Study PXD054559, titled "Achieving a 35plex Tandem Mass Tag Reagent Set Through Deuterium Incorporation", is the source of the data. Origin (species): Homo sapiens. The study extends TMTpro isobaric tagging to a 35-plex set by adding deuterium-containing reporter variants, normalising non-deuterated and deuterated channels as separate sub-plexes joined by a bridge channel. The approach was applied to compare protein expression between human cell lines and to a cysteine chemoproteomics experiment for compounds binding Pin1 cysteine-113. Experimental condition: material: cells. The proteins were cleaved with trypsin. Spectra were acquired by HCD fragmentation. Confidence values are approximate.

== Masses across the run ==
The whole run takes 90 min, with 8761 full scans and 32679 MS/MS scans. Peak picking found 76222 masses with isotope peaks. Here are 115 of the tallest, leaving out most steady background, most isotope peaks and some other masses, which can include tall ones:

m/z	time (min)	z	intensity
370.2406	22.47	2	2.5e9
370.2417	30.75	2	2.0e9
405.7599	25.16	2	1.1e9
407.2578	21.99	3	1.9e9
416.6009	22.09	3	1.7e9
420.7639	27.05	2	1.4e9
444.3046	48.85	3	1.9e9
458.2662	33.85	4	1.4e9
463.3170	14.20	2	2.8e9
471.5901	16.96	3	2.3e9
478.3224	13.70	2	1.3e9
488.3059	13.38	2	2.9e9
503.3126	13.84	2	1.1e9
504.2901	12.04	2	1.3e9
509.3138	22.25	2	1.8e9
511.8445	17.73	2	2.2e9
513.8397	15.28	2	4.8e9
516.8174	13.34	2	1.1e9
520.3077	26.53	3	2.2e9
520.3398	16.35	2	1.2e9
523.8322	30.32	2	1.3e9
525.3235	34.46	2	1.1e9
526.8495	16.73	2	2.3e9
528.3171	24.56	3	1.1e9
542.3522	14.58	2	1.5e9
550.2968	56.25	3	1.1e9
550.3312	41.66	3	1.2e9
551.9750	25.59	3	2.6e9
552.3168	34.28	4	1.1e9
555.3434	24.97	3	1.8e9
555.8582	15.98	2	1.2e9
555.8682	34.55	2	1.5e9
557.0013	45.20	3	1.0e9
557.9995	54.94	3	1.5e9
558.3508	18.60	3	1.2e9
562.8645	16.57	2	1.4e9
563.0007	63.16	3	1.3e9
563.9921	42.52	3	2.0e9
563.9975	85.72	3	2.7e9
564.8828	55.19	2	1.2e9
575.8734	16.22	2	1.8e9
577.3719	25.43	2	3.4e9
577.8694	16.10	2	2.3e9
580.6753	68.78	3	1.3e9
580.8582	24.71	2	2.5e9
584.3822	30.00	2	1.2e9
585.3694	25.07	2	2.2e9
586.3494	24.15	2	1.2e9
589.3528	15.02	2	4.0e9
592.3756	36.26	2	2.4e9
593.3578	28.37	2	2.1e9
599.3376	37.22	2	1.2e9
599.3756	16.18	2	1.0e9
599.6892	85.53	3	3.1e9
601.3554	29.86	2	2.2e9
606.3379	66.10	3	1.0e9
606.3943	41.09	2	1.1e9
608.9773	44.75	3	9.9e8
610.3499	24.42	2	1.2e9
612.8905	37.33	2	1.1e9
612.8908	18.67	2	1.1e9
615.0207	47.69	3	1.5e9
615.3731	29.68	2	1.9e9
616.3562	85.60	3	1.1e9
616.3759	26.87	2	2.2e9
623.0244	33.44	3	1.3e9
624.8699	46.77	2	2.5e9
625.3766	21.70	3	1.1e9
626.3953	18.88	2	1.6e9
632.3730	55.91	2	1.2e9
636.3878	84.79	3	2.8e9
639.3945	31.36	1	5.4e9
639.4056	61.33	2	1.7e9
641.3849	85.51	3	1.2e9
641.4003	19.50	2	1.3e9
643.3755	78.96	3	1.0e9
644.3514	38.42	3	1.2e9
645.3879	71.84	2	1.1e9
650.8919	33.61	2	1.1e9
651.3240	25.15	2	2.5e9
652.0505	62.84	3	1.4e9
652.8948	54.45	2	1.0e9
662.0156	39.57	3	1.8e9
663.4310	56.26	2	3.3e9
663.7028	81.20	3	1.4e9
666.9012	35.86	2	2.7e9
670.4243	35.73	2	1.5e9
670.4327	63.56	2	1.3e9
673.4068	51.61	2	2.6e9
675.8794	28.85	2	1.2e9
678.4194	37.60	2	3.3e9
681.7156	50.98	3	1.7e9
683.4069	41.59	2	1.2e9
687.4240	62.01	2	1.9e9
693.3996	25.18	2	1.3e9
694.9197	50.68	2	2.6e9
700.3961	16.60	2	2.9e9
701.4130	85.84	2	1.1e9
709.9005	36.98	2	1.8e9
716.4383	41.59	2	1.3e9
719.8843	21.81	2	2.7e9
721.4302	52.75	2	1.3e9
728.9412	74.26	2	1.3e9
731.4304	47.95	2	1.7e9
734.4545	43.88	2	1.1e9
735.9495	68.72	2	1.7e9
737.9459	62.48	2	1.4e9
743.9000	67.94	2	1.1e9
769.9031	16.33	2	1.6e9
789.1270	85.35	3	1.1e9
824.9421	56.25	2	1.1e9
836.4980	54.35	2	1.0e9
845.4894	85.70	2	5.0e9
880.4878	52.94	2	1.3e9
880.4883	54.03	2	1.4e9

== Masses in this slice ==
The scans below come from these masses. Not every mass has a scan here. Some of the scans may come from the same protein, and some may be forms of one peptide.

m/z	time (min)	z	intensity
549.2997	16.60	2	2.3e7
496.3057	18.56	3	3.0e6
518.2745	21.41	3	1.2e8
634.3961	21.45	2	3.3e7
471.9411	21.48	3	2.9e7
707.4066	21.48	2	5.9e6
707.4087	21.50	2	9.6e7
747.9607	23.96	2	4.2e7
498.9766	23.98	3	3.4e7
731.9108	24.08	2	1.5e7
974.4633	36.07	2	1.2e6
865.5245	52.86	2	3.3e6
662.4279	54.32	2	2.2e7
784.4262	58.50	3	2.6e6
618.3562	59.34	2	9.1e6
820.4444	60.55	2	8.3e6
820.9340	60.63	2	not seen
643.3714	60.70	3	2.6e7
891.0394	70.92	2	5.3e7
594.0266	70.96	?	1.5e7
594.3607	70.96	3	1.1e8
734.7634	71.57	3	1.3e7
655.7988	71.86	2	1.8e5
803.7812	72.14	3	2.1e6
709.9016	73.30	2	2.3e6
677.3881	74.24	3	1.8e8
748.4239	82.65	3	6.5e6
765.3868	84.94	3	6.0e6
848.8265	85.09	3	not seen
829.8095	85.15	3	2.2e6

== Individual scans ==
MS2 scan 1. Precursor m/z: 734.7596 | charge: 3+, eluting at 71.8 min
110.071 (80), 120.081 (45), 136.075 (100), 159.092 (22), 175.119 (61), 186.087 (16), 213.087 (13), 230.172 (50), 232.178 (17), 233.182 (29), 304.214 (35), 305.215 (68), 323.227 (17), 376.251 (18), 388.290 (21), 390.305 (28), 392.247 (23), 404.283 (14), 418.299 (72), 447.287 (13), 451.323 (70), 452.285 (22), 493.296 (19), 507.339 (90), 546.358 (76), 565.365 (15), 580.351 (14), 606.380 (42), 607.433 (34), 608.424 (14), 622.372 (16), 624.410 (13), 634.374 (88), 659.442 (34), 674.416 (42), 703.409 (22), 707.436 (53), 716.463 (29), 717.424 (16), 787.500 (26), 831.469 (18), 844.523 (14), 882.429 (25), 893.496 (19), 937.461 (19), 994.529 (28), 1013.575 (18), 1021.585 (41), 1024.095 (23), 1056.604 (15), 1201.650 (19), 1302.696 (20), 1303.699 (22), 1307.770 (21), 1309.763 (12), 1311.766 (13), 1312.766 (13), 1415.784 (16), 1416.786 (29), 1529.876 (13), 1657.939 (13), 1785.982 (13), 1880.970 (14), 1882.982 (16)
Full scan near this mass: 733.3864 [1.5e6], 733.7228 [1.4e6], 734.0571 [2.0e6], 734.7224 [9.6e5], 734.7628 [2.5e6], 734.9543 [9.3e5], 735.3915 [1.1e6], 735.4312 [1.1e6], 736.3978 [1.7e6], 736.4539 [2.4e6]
Ranked matches: {"[+304.2071]-IQQILTSTGFSDK[+304.2071]R": 0.99}
Assignments: 546.358 [b2]; 418.299 [b1]; 305.215 [intact tag]; 175.119 [y1]; 120.081 [imm F]; 674.416 [b3]; 304.214 [y2++]; 390.305 [a1]; 787.500 [b4]; 1303.699 [y9 isotope]; 1302.696 [y9]; 1201.650 [y8]; 1013.575 [y6]; 1415.784 [y10]

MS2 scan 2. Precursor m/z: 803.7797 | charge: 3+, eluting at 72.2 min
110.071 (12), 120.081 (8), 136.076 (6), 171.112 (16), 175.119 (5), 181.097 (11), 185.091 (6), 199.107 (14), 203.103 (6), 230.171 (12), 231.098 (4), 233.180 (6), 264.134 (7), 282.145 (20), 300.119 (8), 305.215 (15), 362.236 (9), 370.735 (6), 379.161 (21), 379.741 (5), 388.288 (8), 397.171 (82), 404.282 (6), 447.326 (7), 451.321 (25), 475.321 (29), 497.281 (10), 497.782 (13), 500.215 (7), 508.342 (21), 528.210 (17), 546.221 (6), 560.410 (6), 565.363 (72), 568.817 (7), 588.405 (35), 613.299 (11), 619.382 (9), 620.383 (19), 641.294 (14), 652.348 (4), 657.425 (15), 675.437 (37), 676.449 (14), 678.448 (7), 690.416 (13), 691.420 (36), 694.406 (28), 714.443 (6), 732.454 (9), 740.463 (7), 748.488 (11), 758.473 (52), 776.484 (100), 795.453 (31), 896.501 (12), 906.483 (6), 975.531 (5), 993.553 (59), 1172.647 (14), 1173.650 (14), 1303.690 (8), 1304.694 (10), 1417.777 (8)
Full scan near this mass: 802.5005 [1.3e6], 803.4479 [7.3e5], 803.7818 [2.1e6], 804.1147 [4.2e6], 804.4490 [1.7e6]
Ranked matches: {"[+304.2071]-GLISTPPSDMLPTTEGGK[+304.2071]": 0.99}
Assignments: 776.484 [b5]; 397.171 [int PPSD]; 565.363 [y3]; 993.553 [y7]; 758.473 [b5-H2O]; 675.437 [b4]; 588.405 [b3]; 795.453 [y5]; 475.321 [b2]; 694.406 [y4]; 451.321 [y1]; 508.342 [y2]; 282.145 [int PPS]; 528.210 [int PPSDM]; 171.112 [int TP-CO]; 657.425 [b4-H2O]; 305.215 [intact tag]; 1173.650 [b9 isotope]; 641.294 [int PPSDML]; 1172.647 [b9]; 199.107 [int TP]; 896.501 [y6]; 748.488 [a5]; 181.097 [int TP-H2O]; 497.281 [y7++]; 1304.694 [b10 isotope]; 362.236 [b1]; 1303.690 [b10]; 300.119 [int PSD]; 264.134 [int PPS-H2O]; 447.326 [a2]; 185.091 [int PS]; 560.410 [a3]; 203.103 [int TT]; 231.098 [int TE]

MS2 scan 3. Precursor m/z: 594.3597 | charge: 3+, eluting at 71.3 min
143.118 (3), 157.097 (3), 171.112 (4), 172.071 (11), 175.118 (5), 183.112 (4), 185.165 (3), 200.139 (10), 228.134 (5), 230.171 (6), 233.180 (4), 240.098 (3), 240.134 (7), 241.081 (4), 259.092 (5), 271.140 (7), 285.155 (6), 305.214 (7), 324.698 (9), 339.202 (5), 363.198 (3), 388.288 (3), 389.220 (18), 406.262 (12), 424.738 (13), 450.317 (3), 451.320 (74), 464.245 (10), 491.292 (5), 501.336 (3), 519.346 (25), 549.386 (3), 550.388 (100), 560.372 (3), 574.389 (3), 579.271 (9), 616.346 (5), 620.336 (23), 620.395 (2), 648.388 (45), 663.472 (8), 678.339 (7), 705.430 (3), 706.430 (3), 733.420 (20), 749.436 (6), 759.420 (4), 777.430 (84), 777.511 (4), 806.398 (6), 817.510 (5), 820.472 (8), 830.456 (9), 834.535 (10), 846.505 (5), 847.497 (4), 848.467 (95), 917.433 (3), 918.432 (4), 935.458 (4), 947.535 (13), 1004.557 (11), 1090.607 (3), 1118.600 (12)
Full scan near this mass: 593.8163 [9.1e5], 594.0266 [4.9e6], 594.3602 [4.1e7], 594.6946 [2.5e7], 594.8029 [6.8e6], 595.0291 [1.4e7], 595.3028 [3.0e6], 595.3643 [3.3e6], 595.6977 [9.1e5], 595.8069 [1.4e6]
Ranked matches: {"[+304.2071]-TLEEAVGNIVK[+304.2071]": 0.99}
Assignments: 550.388 [y2]; 848.467 [b5]; 777.430 [b4]; 451.320 [y1]; 648.388 [b3]; 519.346 [b2]; 947.535 [b6]; 1118.600 [b8]; 406.262 [b1]; 1004.557 [b7]; 172.071 [int GN]; 834.535 [y5]; 200.139 [int NI-CO]; 830.456 [b5-H2O]; 663.472 [y3]; 820.472 [a5]; 305.214 [intact tag]; 271.140 [int VGN]; 749.436 [a4]; 285.155 [int GNI]; 817.510 [y5-NH3]; 259.092 [int EE]; 228.134 [int NI]; 777.511 [y4]; 171.112 [int AV]; 759.420 [b4-H2O]; 241.081 [int EE-H2O]; 143.118 [int AV-CO]; 157.097 [int VG]; 1090.607 [a8]; 501.336 [b2-H2O]; 620.395 [a3]

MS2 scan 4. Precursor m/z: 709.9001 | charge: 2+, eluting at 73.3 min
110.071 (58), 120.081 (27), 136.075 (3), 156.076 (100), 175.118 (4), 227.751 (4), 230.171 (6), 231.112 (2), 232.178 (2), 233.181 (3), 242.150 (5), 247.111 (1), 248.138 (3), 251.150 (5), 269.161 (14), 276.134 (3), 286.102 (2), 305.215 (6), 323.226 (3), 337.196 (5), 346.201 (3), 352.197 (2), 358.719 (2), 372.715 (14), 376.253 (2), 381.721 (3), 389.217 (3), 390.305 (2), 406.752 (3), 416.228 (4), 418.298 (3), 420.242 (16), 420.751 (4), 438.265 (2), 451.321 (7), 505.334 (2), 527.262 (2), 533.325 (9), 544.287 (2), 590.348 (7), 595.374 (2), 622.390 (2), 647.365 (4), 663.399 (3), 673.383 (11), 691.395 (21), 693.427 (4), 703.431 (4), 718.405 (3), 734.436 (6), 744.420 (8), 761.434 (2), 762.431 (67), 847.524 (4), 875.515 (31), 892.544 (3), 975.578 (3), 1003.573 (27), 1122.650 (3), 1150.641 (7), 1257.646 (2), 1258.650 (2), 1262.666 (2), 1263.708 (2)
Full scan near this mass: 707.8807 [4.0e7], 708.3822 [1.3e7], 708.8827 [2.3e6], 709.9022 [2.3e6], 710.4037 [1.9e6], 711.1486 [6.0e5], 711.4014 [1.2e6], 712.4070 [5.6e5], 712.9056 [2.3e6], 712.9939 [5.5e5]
Ranked matches: {"[+304.2071]-DIGTAIQFLH": 0.99}
Assignments: 156.076 [y1]; 762.431 [b5]; 110.071 [imm H]; 875.515 [b6]; 120.081 [imm F]; 1003.573 [b7]; 691.395 [b4]; 420.242 [b1]; 269.161 [y2]; 673.383 [b4-H2O]; 533.325 [b2]; 744.420 [b5-H2O]; 590.348 [b3]; 1150.641 [b8]; 305.215 [intact tag]; 734.436 [a5]; 251.150 [y2-H2O]; 242.150 [int IQ]; 416.228 [y3]; 847.524 [a6]; 1122.650 [a8]; 663.399 [a4]; 975.578 [a7]; 276.134 [int QF]; 389.217 [int IQF]; 248.138 [int QF-CO]; 527.262 [y4-NH3]; 544.287 [y4]; 505.334 [a2]

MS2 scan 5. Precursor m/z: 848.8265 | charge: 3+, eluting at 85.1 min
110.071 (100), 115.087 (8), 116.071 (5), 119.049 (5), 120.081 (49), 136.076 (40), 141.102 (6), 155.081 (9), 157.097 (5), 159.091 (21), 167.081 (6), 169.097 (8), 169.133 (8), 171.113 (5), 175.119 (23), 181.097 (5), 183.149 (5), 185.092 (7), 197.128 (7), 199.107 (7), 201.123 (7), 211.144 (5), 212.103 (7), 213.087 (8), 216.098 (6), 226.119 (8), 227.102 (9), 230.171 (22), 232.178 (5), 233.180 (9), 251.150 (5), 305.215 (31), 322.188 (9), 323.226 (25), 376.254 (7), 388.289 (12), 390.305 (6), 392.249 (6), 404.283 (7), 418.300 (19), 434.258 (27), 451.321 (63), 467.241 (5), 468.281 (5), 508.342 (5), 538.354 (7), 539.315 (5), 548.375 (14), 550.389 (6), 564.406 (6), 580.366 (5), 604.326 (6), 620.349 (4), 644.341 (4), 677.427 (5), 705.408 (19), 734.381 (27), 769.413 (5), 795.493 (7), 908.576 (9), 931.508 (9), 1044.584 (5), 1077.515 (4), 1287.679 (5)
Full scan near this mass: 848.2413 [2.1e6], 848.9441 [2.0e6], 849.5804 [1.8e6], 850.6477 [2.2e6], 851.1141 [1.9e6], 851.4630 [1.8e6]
Ranked matches: {"[+304.2071]-ATIDPELNEIHVLSGLSK[+304.2071]": 0.99}
Assignments: 110.071 [imm H]; 451.321 [y1]; 305.215 [intact tag]; 705.408 [b4]; 908.576 [y6]; 931.508 [b6]; 376.254 [b1]; 795.493 [y5]; 538.354 [y2]; 1044.584 [b7]; 1287.679 [b9]; 769.413 [b11++]

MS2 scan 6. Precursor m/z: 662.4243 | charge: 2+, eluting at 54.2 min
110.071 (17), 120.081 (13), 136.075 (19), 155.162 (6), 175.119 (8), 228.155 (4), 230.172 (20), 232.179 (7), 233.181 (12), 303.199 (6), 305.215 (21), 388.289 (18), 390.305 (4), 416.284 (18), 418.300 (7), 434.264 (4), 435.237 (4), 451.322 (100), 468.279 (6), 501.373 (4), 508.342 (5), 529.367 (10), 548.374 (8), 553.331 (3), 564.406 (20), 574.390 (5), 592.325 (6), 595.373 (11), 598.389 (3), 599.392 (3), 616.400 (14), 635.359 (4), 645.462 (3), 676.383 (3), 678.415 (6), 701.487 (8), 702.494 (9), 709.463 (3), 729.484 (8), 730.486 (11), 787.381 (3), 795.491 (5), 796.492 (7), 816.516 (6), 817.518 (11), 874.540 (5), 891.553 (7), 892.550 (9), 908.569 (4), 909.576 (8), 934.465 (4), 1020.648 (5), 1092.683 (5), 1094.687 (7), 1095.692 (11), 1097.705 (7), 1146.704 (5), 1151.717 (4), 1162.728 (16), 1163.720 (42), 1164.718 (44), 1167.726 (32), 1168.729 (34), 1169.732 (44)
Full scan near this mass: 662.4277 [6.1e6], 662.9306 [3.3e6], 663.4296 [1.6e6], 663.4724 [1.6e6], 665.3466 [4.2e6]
Ranked matches: {"[+304.2071]-TPLLSGK[+304.2071]": 0.35}
Assignments: 451.322 [y1]; 305.215 [intact tag]; 616.400 [b3]; 595.373 [y3]; 729.484 [b4]; 701.487 [a4]; 816.516 [b5]; 508.342 [y2]; 598.389 [b3-H2O]

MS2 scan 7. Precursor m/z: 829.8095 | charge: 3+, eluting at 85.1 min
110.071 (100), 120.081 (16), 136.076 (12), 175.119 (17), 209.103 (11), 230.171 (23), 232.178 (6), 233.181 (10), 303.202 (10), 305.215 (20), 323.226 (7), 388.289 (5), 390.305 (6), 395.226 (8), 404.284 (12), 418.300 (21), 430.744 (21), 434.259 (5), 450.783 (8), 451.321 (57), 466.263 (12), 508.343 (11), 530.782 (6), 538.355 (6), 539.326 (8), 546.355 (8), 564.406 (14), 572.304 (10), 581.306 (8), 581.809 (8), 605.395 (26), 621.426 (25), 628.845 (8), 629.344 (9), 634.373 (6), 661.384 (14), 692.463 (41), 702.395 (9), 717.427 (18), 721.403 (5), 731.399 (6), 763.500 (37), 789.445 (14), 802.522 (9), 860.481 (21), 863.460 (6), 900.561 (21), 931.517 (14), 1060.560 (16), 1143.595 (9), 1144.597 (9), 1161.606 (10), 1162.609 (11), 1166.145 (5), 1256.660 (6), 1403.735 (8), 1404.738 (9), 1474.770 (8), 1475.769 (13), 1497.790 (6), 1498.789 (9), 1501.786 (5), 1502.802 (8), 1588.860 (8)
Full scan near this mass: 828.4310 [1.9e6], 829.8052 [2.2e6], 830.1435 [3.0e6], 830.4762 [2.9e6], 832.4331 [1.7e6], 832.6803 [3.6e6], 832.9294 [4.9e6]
Ranked matches: {"[+304.2071]-LQDQAAETIEALHAAGLK[+304.2071]": 0.99}
Assignments: 110.071 [imm H]; 451.321 [y1]; 692.463 [y4]; 763.500 [y5]; 621.426 [y3]; 418.300 [b1]; 860.481 [b5]; 900.561 [y6]; 305.215 [intact tag]; 1060.560 [b7]; 661.384 [b3]; 789.445 [b4]; 931.517 [b6]; 564.406 [y2]; 1475.769 [b11 isotope]; 209.103 [int HA]; 1162.609 [b8 isotope]; 1161.606 [b8]; 1404.738 [b10 isotope]; 1144.597 [b8-H2O isotope]; 1143.595 [b8-H2O]; 450.783 [y6++]; 1403.735 [b10]; 546.355 [b2]; 1474.770 [b11]; 390.305 [a1]

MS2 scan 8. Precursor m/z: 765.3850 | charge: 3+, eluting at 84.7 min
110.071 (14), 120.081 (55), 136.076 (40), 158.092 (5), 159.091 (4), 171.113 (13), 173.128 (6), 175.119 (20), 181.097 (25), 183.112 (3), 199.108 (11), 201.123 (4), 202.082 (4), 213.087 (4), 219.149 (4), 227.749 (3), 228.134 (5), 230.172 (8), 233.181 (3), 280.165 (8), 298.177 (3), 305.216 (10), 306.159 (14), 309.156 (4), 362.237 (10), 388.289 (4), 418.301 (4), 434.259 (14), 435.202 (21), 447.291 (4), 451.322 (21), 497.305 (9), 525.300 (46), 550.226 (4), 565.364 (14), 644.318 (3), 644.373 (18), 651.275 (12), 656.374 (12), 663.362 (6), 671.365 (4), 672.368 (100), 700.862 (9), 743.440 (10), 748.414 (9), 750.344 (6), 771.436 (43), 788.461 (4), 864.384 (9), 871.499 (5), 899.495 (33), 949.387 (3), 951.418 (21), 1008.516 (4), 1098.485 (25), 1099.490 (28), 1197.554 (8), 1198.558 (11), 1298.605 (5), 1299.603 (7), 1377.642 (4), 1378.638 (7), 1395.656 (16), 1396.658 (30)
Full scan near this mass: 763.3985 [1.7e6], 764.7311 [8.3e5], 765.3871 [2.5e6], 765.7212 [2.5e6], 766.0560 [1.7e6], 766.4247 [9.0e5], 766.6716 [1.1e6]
Ranked matches: {"[+304.2071]-GYFVQPTVFSNVTDEMR": 0.99}
Assignments: 672.368 [b3]; 120.081 [imm F]; 525.300 [b2]; 771.436 [b4]; 136.076 [imm Y]; 899.495 [b5]; 1099.490 [y9 isotope]; 181.097 [int PT-H2O]; 1098.485 [y9]; 435.202 [y3]; 951.418 [y8]; 175.119 [y1]; 644.373 [a3]; 1395.656 [y12]; 306.159 [y2]; 171.113 [int PT-CO]; 651.275 [y5]; 1198.558 [y10 isotope]; 199.108 [int PT]; 362.237 [b1]; 743.440 [a4]; 305.216 [intact tag]; 864.384 [y7]; 497.305 [a2]; 280.165 [int PTV-H2O]; 1197.554 [y10]; 1378.638 [y12-NH3]; 1299.603 [y11 isotope]; 173.128 [int TV-CO]; 750.344 [y6]; 228.134 [int VQ]; 1298.605 [y11]; 158.092 [y1-NH3]; 871.499 [a5]; 201.123 [int TV]; 550.226 [y4]; 1377.642 [y12-H2O]; 202.082 [int SN]; 183.112 [int TV-H2O]; 298.177 [int PTV]

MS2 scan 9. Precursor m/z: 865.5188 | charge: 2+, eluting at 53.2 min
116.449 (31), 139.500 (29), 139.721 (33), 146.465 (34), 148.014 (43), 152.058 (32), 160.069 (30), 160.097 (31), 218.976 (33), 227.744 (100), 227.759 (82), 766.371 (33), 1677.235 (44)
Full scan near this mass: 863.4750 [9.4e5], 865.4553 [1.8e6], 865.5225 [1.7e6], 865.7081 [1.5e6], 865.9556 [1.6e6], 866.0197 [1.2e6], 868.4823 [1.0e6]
Ranked matches: no confident match

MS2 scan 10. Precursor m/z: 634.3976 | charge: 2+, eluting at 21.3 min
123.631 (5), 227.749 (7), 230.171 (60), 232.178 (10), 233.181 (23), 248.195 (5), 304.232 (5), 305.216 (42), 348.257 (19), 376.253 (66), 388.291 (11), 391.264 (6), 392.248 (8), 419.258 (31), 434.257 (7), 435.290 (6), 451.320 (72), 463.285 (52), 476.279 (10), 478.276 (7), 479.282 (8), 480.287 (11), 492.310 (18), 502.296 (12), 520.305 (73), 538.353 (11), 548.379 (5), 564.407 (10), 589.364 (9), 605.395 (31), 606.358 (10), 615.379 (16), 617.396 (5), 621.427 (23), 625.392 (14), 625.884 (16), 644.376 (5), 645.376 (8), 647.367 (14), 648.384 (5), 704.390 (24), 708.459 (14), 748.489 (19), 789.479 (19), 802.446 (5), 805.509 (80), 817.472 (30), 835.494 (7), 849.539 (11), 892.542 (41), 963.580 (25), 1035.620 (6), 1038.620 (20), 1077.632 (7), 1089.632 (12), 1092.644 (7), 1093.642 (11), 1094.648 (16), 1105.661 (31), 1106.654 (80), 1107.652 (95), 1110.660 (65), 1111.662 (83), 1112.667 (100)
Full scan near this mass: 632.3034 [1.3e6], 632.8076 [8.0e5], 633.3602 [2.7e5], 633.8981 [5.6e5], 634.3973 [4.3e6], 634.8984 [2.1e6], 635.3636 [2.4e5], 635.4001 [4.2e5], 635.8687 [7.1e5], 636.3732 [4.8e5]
Ranked matches: {"[+304.2071]-ASPSGLK[+304.2071]": 0.99}
Assignments: 805.509 [y5]; 451.320 [y1]; 376.253 [b1]; 463.285 [b2]; 305.216 [intact tag]; 892.542 [y6]; 817.472 [b6]; 704.390 [b5]; 621.427 [y3]; 348.257 [a1]; 789.479 [a6]; 625.884 [precursor-NH3++]; 625.392 [precursor-H2O++]; 708.459 [y4]; 647.367 [b4]; 564.407 [y2]; 435.290 [a2]

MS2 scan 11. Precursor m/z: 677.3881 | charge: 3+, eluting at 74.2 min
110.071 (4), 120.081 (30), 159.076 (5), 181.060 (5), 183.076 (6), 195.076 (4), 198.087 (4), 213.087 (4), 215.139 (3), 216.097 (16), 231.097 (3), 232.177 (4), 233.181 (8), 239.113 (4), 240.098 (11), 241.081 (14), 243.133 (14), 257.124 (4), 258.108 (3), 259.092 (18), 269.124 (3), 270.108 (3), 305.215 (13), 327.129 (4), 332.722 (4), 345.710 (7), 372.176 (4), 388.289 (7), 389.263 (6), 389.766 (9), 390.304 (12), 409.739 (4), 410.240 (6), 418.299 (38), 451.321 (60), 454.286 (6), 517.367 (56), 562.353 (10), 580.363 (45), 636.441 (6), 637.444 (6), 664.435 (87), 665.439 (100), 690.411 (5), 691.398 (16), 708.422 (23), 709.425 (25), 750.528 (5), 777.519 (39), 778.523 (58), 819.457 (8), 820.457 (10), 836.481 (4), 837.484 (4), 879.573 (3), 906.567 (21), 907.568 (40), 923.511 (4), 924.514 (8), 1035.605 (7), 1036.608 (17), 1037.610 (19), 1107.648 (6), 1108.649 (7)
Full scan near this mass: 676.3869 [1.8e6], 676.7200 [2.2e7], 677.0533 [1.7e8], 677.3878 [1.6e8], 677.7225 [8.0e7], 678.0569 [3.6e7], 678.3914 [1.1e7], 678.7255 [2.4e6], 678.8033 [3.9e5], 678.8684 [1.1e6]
Ranked matches: {"[+304.2071]-IVFLEEASQQEK[+304.2071] via the M+1 peak": 0.99}
Assignments: 665.439 [b3 isotope]; 664.435 [b3]; 451.321 [y1]; 778.523 [b4 isotope]; 517.367 [b2]; 580.363 [y2]; 907.568 [b5 isotope]; 777.519 [b4]; 418.299 [b1]; 120.081 [imm F]; 709.425 [y3 isotope]; 708.422 [y3]; 906.567 [b5]; 1037.610 [b6 2nd isotope]; 259.092 [int EE]; 1036.608 [b6 isotope]; 691.398 [y3-NH3]; 216.097 [int SQ]; 241.081 [int EE-H2O]; 243.133 [int LE]; 305.215 [intact tag]; 390.304 [a1]; 240.098 [int QE-H2O]; 820.457 [y4-NH3 isotope]; 562.353 [y2-H2O]; 924.514 [y5 isotope]; 819.457 [y4-NH3]; 1035.605 [b6]; 345.710 [y3-H2O++]; 637.444 [a3 isotope]; 410.240 [y4-H2O++ isotope]; 636.441 [a3]; 159.076 [int AS]; 690.411 [y3-H2O]; 837.484 [y4 isotope]; 198.087 [int SQ-H2O]; 923.511 [y5]; 409.739 [y4-H2O++]; 257.124 [int QQ]; 836.481 [y4]; 372.176 [int LEE]; 215.139 [int LE-CO]; 258.108 [int QE]; 231.097 [int EE-CO]

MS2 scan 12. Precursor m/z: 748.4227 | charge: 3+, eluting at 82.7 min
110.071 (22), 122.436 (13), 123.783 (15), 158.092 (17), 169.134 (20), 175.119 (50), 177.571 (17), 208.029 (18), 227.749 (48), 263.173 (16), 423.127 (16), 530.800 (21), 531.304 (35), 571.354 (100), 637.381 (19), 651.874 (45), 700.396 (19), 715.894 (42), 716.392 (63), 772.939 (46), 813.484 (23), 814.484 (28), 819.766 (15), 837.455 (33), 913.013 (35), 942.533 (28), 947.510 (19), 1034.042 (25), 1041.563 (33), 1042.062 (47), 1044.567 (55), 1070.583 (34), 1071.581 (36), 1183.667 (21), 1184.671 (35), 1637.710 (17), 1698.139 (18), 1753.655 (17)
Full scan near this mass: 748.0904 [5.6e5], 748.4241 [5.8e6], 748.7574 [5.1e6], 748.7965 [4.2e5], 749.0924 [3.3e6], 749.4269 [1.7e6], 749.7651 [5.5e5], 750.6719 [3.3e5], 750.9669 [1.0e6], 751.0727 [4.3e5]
Ranked matches: {"[+304.2071]-DREEILLQELEPVISR": 0.99}
Assignments: 571.354 [y5]; 716.392 [b9++ isotope]; 175.119 [y1]; 715.894 [b9++]; 1071.581 [y9 isotope]; 1070.583 [y9]; 942.533 [y8]; 813.484 [y7]; 530.800 [b6++]; 1183.667 [y10]; 947.510 [b5]; 700.396 [y6]; 158.092 [y1-NH3]

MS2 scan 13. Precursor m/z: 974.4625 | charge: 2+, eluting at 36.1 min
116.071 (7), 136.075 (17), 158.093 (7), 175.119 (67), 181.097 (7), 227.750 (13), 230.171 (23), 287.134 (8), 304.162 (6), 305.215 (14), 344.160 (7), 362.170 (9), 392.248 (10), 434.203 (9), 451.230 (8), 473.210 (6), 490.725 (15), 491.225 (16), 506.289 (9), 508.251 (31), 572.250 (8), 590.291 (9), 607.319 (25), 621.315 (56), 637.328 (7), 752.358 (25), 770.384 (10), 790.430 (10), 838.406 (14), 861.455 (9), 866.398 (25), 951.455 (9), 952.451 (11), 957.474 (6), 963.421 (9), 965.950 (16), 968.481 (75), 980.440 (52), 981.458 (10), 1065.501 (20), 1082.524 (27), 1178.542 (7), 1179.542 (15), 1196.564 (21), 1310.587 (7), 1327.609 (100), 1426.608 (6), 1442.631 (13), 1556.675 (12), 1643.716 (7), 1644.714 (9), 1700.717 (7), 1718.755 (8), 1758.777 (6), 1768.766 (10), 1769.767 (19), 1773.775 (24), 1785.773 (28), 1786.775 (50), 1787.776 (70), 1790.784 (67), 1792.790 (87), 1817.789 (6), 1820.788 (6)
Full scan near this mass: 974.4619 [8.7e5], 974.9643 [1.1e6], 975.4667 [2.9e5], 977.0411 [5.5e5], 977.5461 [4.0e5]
Ranked matches: {"[+304.2071]-SNDMNNPTYVGFER": 0.99}
Assignments: 1327.609 [y11]; 968.481 [y8]; 175.119 [y1]; 621.315 [b3]; 980.440 [b6]; 508.251 [y4]; 1082.524 [y9]; 866.398 [b5]; 752.358 [b4]; 607.319 [y5]; 1196.564 [y10]; 1065.501 [y9-NH3]; 136.075 [imm Y]; 965.950 [precursor-NH3++]; 491.225 [y4-NH3]; 1179.542 [y10-NH3]; 305.215 [intact tag]; 838.406 [a5]; 1442.631 [y12]; 1556.675 [y13]; 952.451 [a6]; 770.384 [y6]; 392.248 [b1]; 590.291 [y5-NH3]; 963.421 [b6-NH3]; 362.170 [int PTY]; 434.203 [y3-NH3]; 506.289 [b2]; 951.455 [y8-NH3]; 451.230 [y3]; 287.134 [y2-NH3]; 344.160 [int PTY-H2O]; 1310.587 [y11-NH3]; 1178.542 [b8]; 158.093 [y1-NH3]; 304.162 [y2]

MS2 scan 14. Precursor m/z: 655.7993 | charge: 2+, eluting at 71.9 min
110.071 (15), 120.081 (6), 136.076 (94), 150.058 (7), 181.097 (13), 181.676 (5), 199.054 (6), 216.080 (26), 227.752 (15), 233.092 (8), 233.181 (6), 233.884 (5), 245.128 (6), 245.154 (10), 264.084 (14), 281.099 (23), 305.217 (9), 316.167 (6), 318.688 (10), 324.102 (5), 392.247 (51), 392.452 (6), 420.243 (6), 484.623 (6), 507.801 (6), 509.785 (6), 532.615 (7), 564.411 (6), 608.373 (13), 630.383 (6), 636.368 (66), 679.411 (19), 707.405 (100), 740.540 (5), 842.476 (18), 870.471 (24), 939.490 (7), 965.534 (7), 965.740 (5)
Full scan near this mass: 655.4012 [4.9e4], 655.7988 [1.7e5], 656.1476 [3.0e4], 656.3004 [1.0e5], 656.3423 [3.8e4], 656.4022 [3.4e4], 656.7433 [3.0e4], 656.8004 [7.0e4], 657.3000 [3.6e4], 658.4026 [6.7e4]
Ranked matches: {"[+304.2071]-SPFAYC[+57.0215]MM": 0.99}
Assignments: 707.405 [b4]; 136.076 [imm Y]; 636.368 [b3]; 392.247 [b1]; 870.471 [b5]; 281.099 [y2]; 679.411 [a4]; 842.476 [a5]; 608.373 [a3]; 305.217 [intact tag]; 150.058 [y1]; 120.081 [imm F]; 245.128 [int PF]; 316.167 [int PFA]; 324.102 [int YC[+57.0215]]

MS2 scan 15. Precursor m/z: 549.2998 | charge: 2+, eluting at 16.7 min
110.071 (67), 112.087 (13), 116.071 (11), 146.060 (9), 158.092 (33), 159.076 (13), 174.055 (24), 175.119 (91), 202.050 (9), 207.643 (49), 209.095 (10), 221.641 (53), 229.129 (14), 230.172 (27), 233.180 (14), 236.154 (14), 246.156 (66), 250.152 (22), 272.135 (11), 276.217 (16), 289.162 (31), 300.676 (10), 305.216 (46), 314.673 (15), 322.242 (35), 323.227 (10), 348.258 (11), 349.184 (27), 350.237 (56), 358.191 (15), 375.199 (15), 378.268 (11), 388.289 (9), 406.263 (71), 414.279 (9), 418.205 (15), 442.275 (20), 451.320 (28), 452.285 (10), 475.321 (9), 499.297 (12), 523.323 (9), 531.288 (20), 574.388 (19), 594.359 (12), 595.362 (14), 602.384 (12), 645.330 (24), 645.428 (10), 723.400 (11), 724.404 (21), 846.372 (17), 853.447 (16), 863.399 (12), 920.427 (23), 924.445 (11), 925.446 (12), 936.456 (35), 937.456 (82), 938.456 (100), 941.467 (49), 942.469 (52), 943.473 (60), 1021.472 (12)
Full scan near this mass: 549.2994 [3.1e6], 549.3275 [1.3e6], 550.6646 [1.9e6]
Ranked matches: {"[+304.2071]-FAAEEAR": 0.95}
Assignments: 175.119 [y1]; 246.156 [y2]; 305.216 [intact tag]; 158.092 [y1-NH3]; 375.199 [y3]; 229.129 [y2-NH3]; 112.087 [imm R-NH3]; 594.359 [b3]; 723.400 [b4]; 452.285 [b1]; 523.323 [b2]

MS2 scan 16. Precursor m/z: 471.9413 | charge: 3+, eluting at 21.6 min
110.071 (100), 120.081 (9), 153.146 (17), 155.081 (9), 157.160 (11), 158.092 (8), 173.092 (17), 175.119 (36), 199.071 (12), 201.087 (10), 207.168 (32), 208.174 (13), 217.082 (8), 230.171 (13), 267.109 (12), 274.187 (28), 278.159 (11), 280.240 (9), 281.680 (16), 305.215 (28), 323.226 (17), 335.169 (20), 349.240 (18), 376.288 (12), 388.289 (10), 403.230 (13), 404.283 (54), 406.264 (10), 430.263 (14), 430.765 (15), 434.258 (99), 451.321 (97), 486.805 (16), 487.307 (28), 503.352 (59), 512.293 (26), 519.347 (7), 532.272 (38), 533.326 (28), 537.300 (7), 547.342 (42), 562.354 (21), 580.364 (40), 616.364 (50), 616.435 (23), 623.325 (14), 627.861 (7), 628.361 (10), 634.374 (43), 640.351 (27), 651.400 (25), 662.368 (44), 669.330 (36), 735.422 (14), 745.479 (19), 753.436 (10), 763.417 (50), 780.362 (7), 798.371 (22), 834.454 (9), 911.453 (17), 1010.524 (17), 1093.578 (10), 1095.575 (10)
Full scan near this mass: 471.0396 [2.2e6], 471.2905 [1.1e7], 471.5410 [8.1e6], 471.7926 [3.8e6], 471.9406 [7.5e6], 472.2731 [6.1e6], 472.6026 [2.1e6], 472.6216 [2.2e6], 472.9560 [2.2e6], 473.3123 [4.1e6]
Ranked matches: {"[+304.2071]-VVLEHEEVR": 0.99}
Assignments: 110.071 [imm H]; 503.352 [b2]; 404.283 [b1]; 532.272 [y4]; 669.330 [y5]; 175.119 [y1]; 274.187 [y2]; 305.215 [intact tag]; 616.435 [b3]; 798.371 [y6]; 335.169 [y5++]; 745.479 [b4]; 911.453 [y7]; 1010.524 [y8]; 403.230 [y3]; 376.288 [a1]; 158.092 [y1-NH3]; 780.362 [y6-H2O]

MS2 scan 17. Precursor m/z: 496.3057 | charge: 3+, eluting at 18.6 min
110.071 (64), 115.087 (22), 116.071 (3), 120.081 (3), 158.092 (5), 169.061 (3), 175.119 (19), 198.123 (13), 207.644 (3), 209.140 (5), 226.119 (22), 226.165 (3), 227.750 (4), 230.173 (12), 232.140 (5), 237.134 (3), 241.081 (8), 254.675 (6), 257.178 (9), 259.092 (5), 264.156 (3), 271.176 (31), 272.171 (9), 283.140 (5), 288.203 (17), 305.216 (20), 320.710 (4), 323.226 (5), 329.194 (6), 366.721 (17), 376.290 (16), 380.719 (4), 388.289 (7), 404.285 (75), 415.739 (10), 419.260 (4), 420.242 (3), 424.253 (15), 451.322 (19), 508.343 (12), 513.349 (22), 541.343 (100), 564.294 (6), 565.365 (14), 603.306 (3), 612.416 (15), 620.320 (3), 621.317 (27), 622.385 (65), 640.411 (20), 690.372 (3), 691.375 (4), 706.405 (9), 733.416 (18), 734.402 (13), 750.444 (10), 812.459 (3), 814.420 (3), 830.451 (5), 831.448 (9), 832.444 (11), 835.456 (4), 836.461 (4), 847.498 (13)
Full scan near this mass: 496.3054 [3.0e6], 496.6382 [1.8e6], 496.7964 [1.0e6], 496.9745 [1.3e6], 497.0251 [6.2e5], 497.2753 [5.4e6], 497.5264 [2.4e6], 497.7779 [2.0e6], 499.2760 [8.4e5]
Ranked matches: {"[+304.2071]-VHVPQGGGK[+304.2071]": 0.99}
Assignments: 541.343 [b2]; 404.285 [b1]; 622.385 [y4]; 110.071 [imm H]; 271.176 [b2++]; 513.349 [a2]; 226.119 [int PQ]; 305.216 [intact tag]; 640.411 [b3]; 451.322 [y1]; 733.416 [y5-NH3]; 376.290 [a1]; 612.416 [a3]; 424.253 [y6++]; 565.365 [y3]; 847.498 [y6]; 198.123 [int PQ-CO]; 508.343 [y2]; 750.444 [y5]; 415.739 [y6-NH3++]; 254.675 [y2++]; 209.140 [int HV-CO]; 283.140 [int PQG]; 320.710 [b3++]; 237.134 [int HV]; 226.165 [y1++]

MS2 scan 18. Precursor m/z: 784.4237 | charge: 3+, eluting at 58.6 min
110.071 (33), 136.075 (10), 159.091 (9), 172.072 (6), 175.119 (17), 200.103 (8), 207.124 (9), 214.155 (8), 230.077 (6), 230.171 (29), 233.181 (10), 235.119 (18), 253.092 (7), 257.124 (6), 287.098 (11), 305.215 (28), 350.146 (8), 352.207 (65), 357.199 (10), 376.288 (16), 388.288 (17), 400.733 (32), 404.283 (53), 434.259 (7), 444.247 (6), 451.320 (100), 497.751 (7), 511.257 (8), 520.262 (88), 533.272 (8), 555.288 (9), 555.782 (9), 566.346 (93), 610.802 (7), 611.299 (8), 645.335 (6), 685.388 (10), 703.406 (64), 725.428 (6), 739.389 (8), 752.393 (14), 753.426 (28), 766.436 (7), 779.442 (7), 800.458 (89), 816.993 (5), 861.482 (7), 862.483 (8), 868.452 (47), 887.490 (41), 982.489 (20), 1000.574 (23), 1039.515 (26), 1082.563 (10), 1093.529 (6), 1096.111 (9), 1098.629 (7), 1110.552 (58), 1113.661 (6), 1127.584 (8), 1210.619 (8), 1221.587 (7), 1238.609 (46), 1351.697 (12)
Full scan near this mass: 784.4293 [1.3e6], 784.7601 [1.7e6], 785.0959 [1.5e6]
Ranked matches: {"[+304.2071]-VYWDNGAQIISPHDK[+304.2071]": 0.99}
Assignments: 451.320 [y1]; 566.346 [y2]; 800.458 [y4]; 352.207 [y3++]; 703.406 [y3]; 1110.552 [b7]; 404.283 [b1]; 868.452 [b4]; 1238.609 [b8]; 887.490 [y5]; 110.071 [imm H]; 400.733 [y4++]; 753.426 [b3]; 305.215 [intact tag]; 1039.515 [b6]; 1000.574 [y6]; 982.489 [b5]; 235.119 [int PH]; 376.288 [a1]; 1351.697 [b9]; 287.098 [int DNG]; 685.388 [y10++]; 136.075 [imm Y]; 1082.563 [a7]; 159.091 [imm W]; 207.124 [int PH-CO]; 200.103 [int AQ]; 350.146 [int PHD]; 1210.619 [a8]; 253.092 [int HD]; 1221.587 [b8-NH3]; 1113.661 [y7]; 257.124 [int GAQ]; 230.077 [int DN]; 172.072 [int NG]; 1093.529 [b7-NH3]; 725.428 [a3]; 444.247 [y5++]

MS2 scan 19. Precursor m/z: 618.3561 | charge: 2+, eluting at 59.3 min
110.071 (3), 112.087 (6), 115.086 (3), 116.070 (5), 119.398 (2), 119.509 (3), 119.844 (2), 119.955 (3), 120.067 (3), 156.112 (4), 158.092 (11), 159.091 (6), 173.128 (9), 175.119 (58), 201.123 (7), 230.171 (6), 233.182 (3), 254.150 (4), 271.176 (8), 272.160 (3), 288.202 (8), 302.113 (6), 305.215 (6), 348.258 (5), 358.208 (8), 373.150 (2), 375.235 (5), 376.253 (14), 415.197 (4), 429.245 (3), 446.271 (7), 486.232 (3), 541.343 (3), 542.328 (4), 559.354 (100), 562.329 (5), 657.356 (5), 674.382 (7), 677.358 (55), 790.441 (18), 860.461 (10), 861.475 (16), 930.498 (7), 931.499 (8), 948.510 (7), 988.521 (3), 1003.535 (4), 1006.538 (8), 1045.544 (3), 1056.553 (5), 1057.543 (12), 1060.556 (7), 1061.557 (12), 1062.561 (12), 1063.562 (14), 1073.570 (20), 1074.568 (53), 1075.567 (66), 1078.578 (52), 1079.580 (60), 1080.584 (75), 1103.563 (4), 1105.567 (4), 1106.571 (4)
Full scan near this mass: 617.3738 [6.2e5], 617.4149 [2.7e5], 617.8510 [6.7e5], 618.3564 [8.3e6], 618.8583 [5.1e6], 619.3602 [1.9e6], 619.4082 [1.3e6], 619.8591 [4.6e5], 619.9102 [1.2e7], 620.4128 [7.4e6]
Ranked matches: {"[+304.2071]-AWDLASLR": 0.99}
Assignments: 559.354 [y5]; 175.119 [y1]; 677.358 [b3]; 790.441 [b4]; 861.475 [b5]; 376.253 [b1]; 158.092 [y1-NH3]; 860.461 [y7]; 173.128 [int SL-CO]; 271.176 [y2-NH3]; 358.208 [y3-NH3]; 931.499 [b6-H2O isotope]; 288.202 [y2]; 930.498 [b6-H2O]; 674.382 [y6]; 948.510 [b6]; 201.123 [int SL]; 446.271 [y4]; 112.087 [imm R-NH3]; 305.215 [intact tag]; 302.113 [int WD]; 159.091 [imm W]; 657.356 [y6-NH3]; 348.258 [a1]; 562.329 [b2]; 375.235 [y3]; 254.150 [int LAS-H2O]; 542.328 [y5-NH3]; 415.197 [int WDL]; 429.245 [y4-NH3]; 486.232 [int WDLA]; 541.343 [y5-H2O]; 272.160 [int LAS]

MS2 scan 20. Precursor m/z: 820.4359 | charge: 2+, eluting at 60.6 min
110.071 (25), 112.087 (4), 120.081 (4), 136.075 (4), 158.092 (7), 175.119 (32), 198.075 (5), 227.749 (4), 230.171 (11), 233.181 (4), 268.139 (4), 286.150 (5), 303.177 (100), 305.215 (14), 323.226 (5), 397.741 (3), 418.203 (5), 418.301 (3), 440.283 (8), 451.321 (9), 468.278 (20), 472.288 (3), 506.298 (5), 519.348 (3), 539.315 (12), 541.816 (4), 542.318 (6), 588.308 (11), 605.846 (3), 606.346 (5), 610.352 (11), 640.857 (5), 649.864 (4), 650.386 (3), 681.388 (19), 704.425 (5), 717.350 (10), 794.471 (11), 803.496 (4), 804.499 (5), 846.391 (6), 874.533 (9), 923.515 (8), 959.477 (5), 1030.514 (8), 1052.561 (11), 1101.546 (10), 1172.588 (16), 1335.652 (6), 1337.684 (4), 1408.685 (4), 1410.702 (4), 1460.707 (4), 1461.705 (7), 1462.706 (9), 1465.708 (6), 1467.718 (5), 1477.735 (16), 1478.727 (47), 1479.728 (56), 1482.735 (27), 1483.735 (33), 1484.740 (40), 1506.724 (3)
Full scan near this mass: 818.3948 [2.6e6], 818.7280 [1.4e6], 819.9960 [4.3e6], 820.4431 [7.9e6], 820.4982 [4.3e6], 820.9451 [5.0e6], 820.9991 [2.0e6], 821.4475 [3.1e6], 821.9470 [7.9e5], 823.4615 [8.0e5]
Ranked matches: {"[+304.2071]-YAAALEEVADGAR": 0.99}
Assignments: 303.177 [y3]; 175.119 [y1]; 468.278 [b1]; 681.388 [b4]; 1172.588 [y12]; 305.215 [intact tag]; 539.315 [b2]; 588.308 [y6]; 794.471 [b5]; 1052.561 [b7]; 610.352 [b3]; 717.350 [y7]; 1101.546 [y11]; 923.515 [b6]; 1030.514 [y10]; 440.283 [a1]; 158.092 [y1-NH3]; 846.391 [y8]; 286.150 [y3-NH3]; 959.477 [y9]; 418.203 [y4]; 136.075 [imm Y]; 1337.684 [b10]; 112.087 [imm R-NH3]

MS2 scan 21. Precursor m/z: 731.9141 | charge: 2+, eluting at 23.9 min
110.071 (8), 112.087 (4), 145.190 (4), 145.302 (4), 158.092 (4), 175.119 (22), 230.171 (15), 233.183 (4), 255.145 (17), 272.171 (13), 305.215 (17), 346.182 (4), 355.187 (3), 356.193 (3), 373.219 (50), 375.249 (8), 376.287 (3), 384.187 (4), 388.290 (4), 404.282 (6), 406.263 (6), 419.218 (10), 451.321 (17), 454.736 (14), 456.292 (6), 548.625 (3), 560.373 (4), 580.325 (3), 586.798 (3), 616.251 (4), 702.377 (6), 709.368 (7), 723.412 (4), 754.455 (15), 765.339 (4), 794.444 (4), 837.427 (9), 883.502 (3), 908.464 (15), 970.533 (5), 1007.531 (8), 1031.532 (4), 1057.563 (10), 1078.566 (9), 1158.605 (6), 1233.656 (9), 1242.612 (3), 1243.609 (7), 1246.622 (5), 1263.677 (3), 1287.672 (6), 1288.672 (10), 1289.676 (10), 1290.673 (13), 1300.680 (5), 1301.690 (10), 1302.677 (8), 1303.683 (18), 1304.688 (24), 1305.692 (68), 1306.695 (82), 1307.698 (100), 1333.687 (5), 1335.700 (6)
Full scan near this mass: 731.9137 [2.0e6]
Ranked matches: {"[+304.2071]-TSSEQAVALPR": 0.99}
Assignments: 175.119 [y1]; 255.145 [y2-NH3]; 305.215 [intact tag]; 754.455 [y7]; 908.464 [b6]; 272.171 [y2]; 1057.563 [y10]; 837.427 [b5]; 1078.566 [b8]; 1007.531 [b7]; 709.368 [b4]; 406.263 [b1]; 456.292 [y4]; 970.533 [y9]; 112.087 [imm R-NH3]; 158.092 [y1-NH3]; 883.502 [y8]; 580.325 [b3]

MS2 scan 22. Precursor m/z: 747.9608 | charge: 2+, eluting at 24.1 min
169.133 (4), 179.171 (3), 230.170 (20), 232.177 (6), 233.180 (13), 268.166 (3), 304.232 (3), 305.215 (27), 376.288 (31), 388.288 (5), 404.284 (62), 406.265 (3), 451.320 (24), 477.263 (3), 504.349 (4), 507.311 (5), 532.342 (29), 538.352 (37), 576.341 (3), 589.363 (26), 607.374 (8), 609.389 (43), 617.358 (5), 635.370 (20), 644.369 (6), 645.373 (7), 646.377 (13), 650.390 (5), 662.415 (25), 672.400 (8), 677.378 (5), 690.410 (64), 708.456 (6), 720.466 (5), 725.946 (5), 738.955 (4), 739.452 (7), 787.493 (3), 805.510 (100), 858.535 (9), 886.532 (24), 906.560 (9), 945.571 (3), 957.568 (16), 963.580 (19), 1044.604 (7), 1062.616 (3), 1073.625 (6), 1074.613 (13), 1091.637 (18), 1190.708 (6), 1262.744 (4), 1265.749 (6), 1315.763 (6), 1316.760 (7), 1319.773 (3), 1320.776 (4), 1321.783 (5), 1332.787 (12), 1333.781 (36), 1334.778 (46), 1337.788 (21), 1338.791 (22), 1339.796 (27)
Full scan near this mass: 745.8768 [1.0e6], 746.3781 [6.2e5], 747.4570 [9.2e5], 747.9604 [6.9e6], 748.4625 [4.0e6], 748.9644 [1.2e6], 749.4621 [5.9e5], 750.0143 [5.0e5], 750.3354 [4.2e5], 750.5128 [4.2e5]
Ranked matches: {"[+304.2071]-VQGTPVASK[+304.2071]": 0.99}
Assignments: 805.510 [y5]; 690.410 [b4]; 404.284 [b1]; 609.389 [y3]; 538.352 [y2]; 376.288 [a1]; 532.342 [b2]; 305.215 [intact tag]; 589.363 [b3]; 662.415 [a4]; 886.532 [b6]; 451.320 [y1]; 963.580 [y7]; 1091.637 [y8]; 957.568 [b7]; 1074.613 [y8-NH3]; 906.560 [y6]; 858.535 [a6]; 672.400 [b4-H2O]; 1044.604 [b8]; 739.452 [precursor-NH3++]; 708.456 [y4]; 1073.625 [y8-H2O]; 738.955 [precursor-H2O++]; 504.349 [a2]; 268.166 [int PVA]; 787.493 [y5-H2O]; 945.571 [y7-H2O]

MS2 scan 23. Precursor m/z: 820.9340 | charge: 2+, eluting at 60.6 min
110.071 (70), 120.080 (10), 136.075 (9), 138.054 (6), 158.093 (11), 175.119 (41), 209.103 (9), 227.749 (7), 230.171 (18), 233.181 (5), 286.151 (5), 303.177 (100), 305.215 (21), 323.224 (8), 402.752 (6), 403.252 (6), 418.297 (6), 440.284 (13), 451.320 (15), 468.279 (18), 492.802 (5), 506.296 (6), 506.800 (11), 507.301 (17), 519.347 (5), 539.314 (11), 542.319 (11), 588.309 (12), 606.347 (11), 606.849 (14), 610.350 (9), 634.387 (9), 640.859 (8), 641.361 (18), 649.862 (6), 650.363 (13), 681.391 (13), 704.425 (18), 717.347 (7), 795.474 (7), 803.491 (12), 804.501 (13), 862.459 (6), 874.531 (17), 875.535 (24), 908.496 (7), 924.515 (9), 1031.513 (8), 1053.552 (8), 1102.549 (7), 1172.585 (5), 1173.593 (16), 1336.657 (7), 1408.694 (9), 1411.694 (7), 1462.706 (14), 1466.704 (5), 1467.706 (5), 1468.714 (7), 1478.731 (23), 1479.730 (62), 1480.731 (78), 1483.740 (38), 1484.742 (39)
Ranked matches: {"[+304.2071]-YAAALEEVADGAR via the M+1 peak": 0.99}
Assignments: 303.177 [y3]; 175.119 [y1]; 305.215 [intact tag]; 468.279 [b1]; 1173.593 [y12 isotope]; 440.284 [a1]; 681.391 [b4]; 588.309 [y6]; 539.314 [b2]; 158.093 [y1-NH3]; 136.075 [imm Y]; 610.350 [b3]; 717.347 [y7]; 1172.585 [y12]; 286.151 [y3-NH3]

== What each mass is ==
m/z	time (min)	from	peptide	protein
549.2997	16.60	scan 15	[+304.2071]-FAAEEAR	WDR36
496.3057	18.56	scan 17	[+304.2071]-VHVPQGGGK[+304.2071]	NFATC4
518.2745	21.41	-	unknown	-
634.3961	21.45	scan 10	[+304.2071]-ASPSGLK[+304.2071]	BTBD7
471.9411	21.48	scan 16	[+304.2071]-VVLEHEEVR	COPG1
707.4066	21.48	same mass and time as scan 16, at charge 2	[+304.2071]-VVLEHEEVR	COPG1
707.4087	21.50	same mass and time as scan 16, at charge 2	[+304.2071]-VVLEHEEVR	COPG1
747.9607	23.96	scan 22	[+304.2071]-VQGTPVASK[+304.2071]	DIMT1
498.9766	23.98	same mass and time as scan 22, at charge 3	[+304.2071]-VQGTPVASK[+304.2071]	DIMT1
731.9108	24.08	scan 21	[+304.2071]-TSSEQAVALPR	NFATC4
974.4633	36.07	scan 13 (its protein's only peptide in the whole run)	[+304.2071]-SNDMNNPTYVGFER	DEPDC1 (rests on one peptide)
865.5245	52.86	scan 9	unknown	-
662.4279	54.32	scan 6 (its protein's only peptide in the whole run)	[+304.2071]-TPLLSGK[+304.2071] (only a guess)	DOT1L, if the peptide is right (rests on one peptide)
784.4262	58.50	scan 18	[+304.2071]-VYWDNGAQIISPHDK[+304.2071]	PGM2
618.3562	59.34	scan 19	[+304.2071]-AWDLASLR	TOR2A
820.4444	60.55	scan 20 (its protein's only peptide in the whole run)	[+304.2071]-YAAALEEVADGAR	DGCR6L (rests on one peptide)
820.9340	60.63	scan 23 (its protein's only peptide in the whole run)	[+304.2071]-YAAALEEVADGAR via the M+1 peak	DGCR6L (rests on one peptide)
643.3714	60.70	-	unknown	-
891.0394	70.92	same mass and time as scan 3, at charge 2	[+304.2071]-TLEEAVGNIVK[+304.2071]	COPG1
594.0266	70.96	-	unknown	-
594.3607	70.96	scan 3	[+304.2071]-TLEEAVGNIVK[+304.2071]	COPG1
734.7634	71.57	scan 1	[+304.2071]-IQQILTSTGFSDK[+304.2071]R	DIMT1
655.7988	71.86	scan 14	[+304.2071]-SPFAYC[+57.0215]MM	COPG1
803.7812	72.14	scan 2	[+304.2071]-GLISTPPSDMLPTTEGGK[+304.2071]	BTBD7
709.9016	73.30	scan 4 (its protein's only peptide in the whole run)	[+304.2071]-DIGTAIQFLH	MAPKAPK3 (rests on one peptide)
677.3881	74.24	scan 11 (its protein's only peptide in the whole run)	[+304.2071]-IVFLEEASQQEK[+304.2071] via the M+1 peak	GDA (rests on one peptide)
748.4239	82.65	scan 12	[+304.2071]-DREEILLQELEPVISR	TOR2A
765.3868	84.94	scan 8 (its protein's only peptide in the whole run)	[+304.2071]-GYFVQPTVFSNVTDEMR	ALDH1A1 (rests on one peptide)
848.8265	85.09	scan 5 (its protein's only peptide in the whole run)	[+304.2071]-ATIDPELNEIHVLSGLSK[+304.2071]	MKLN1 (rests on one peptide)
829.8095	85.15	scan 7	[+304.2071]-LQDQAAETIEALHAAGLK[+304.2071]	ATP11C

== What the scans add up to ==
- Scans 1 and 22: 2 peptides of Dimethyladenosine transferase (DIMT1, Q9UNQ2). These scans cover residues 98-106 and 276-289 of its 313 residues.
- Scans 2 and 10: 2 peptides of BTB/POZ domain-containing protein 7 (BTBD7, Q9P203). These scans cover residues 540-557 and 983-989 of its 1132 residues.
- Scans 3, 14 and 16: 3 peptides of Coatomer subunit gamma-1 (COPG1, Q9Y678). These scans cover residues 225-232, 480-488 and 796-806 of its 874 residues.
- Scans 12 and 19: 2 peptides of Torsin-2A (TOR2A, Q5JU69). These scans cover residues 27-34 and 218-233 of its 321 residues.
- Scans 17 and 21: 2 peptides of Nuclear factor of activated T-cells, cytoplasmic 4 (NFATC4, Q14934). These scans cover residues 333-343 and 556-564 of its 902 residues.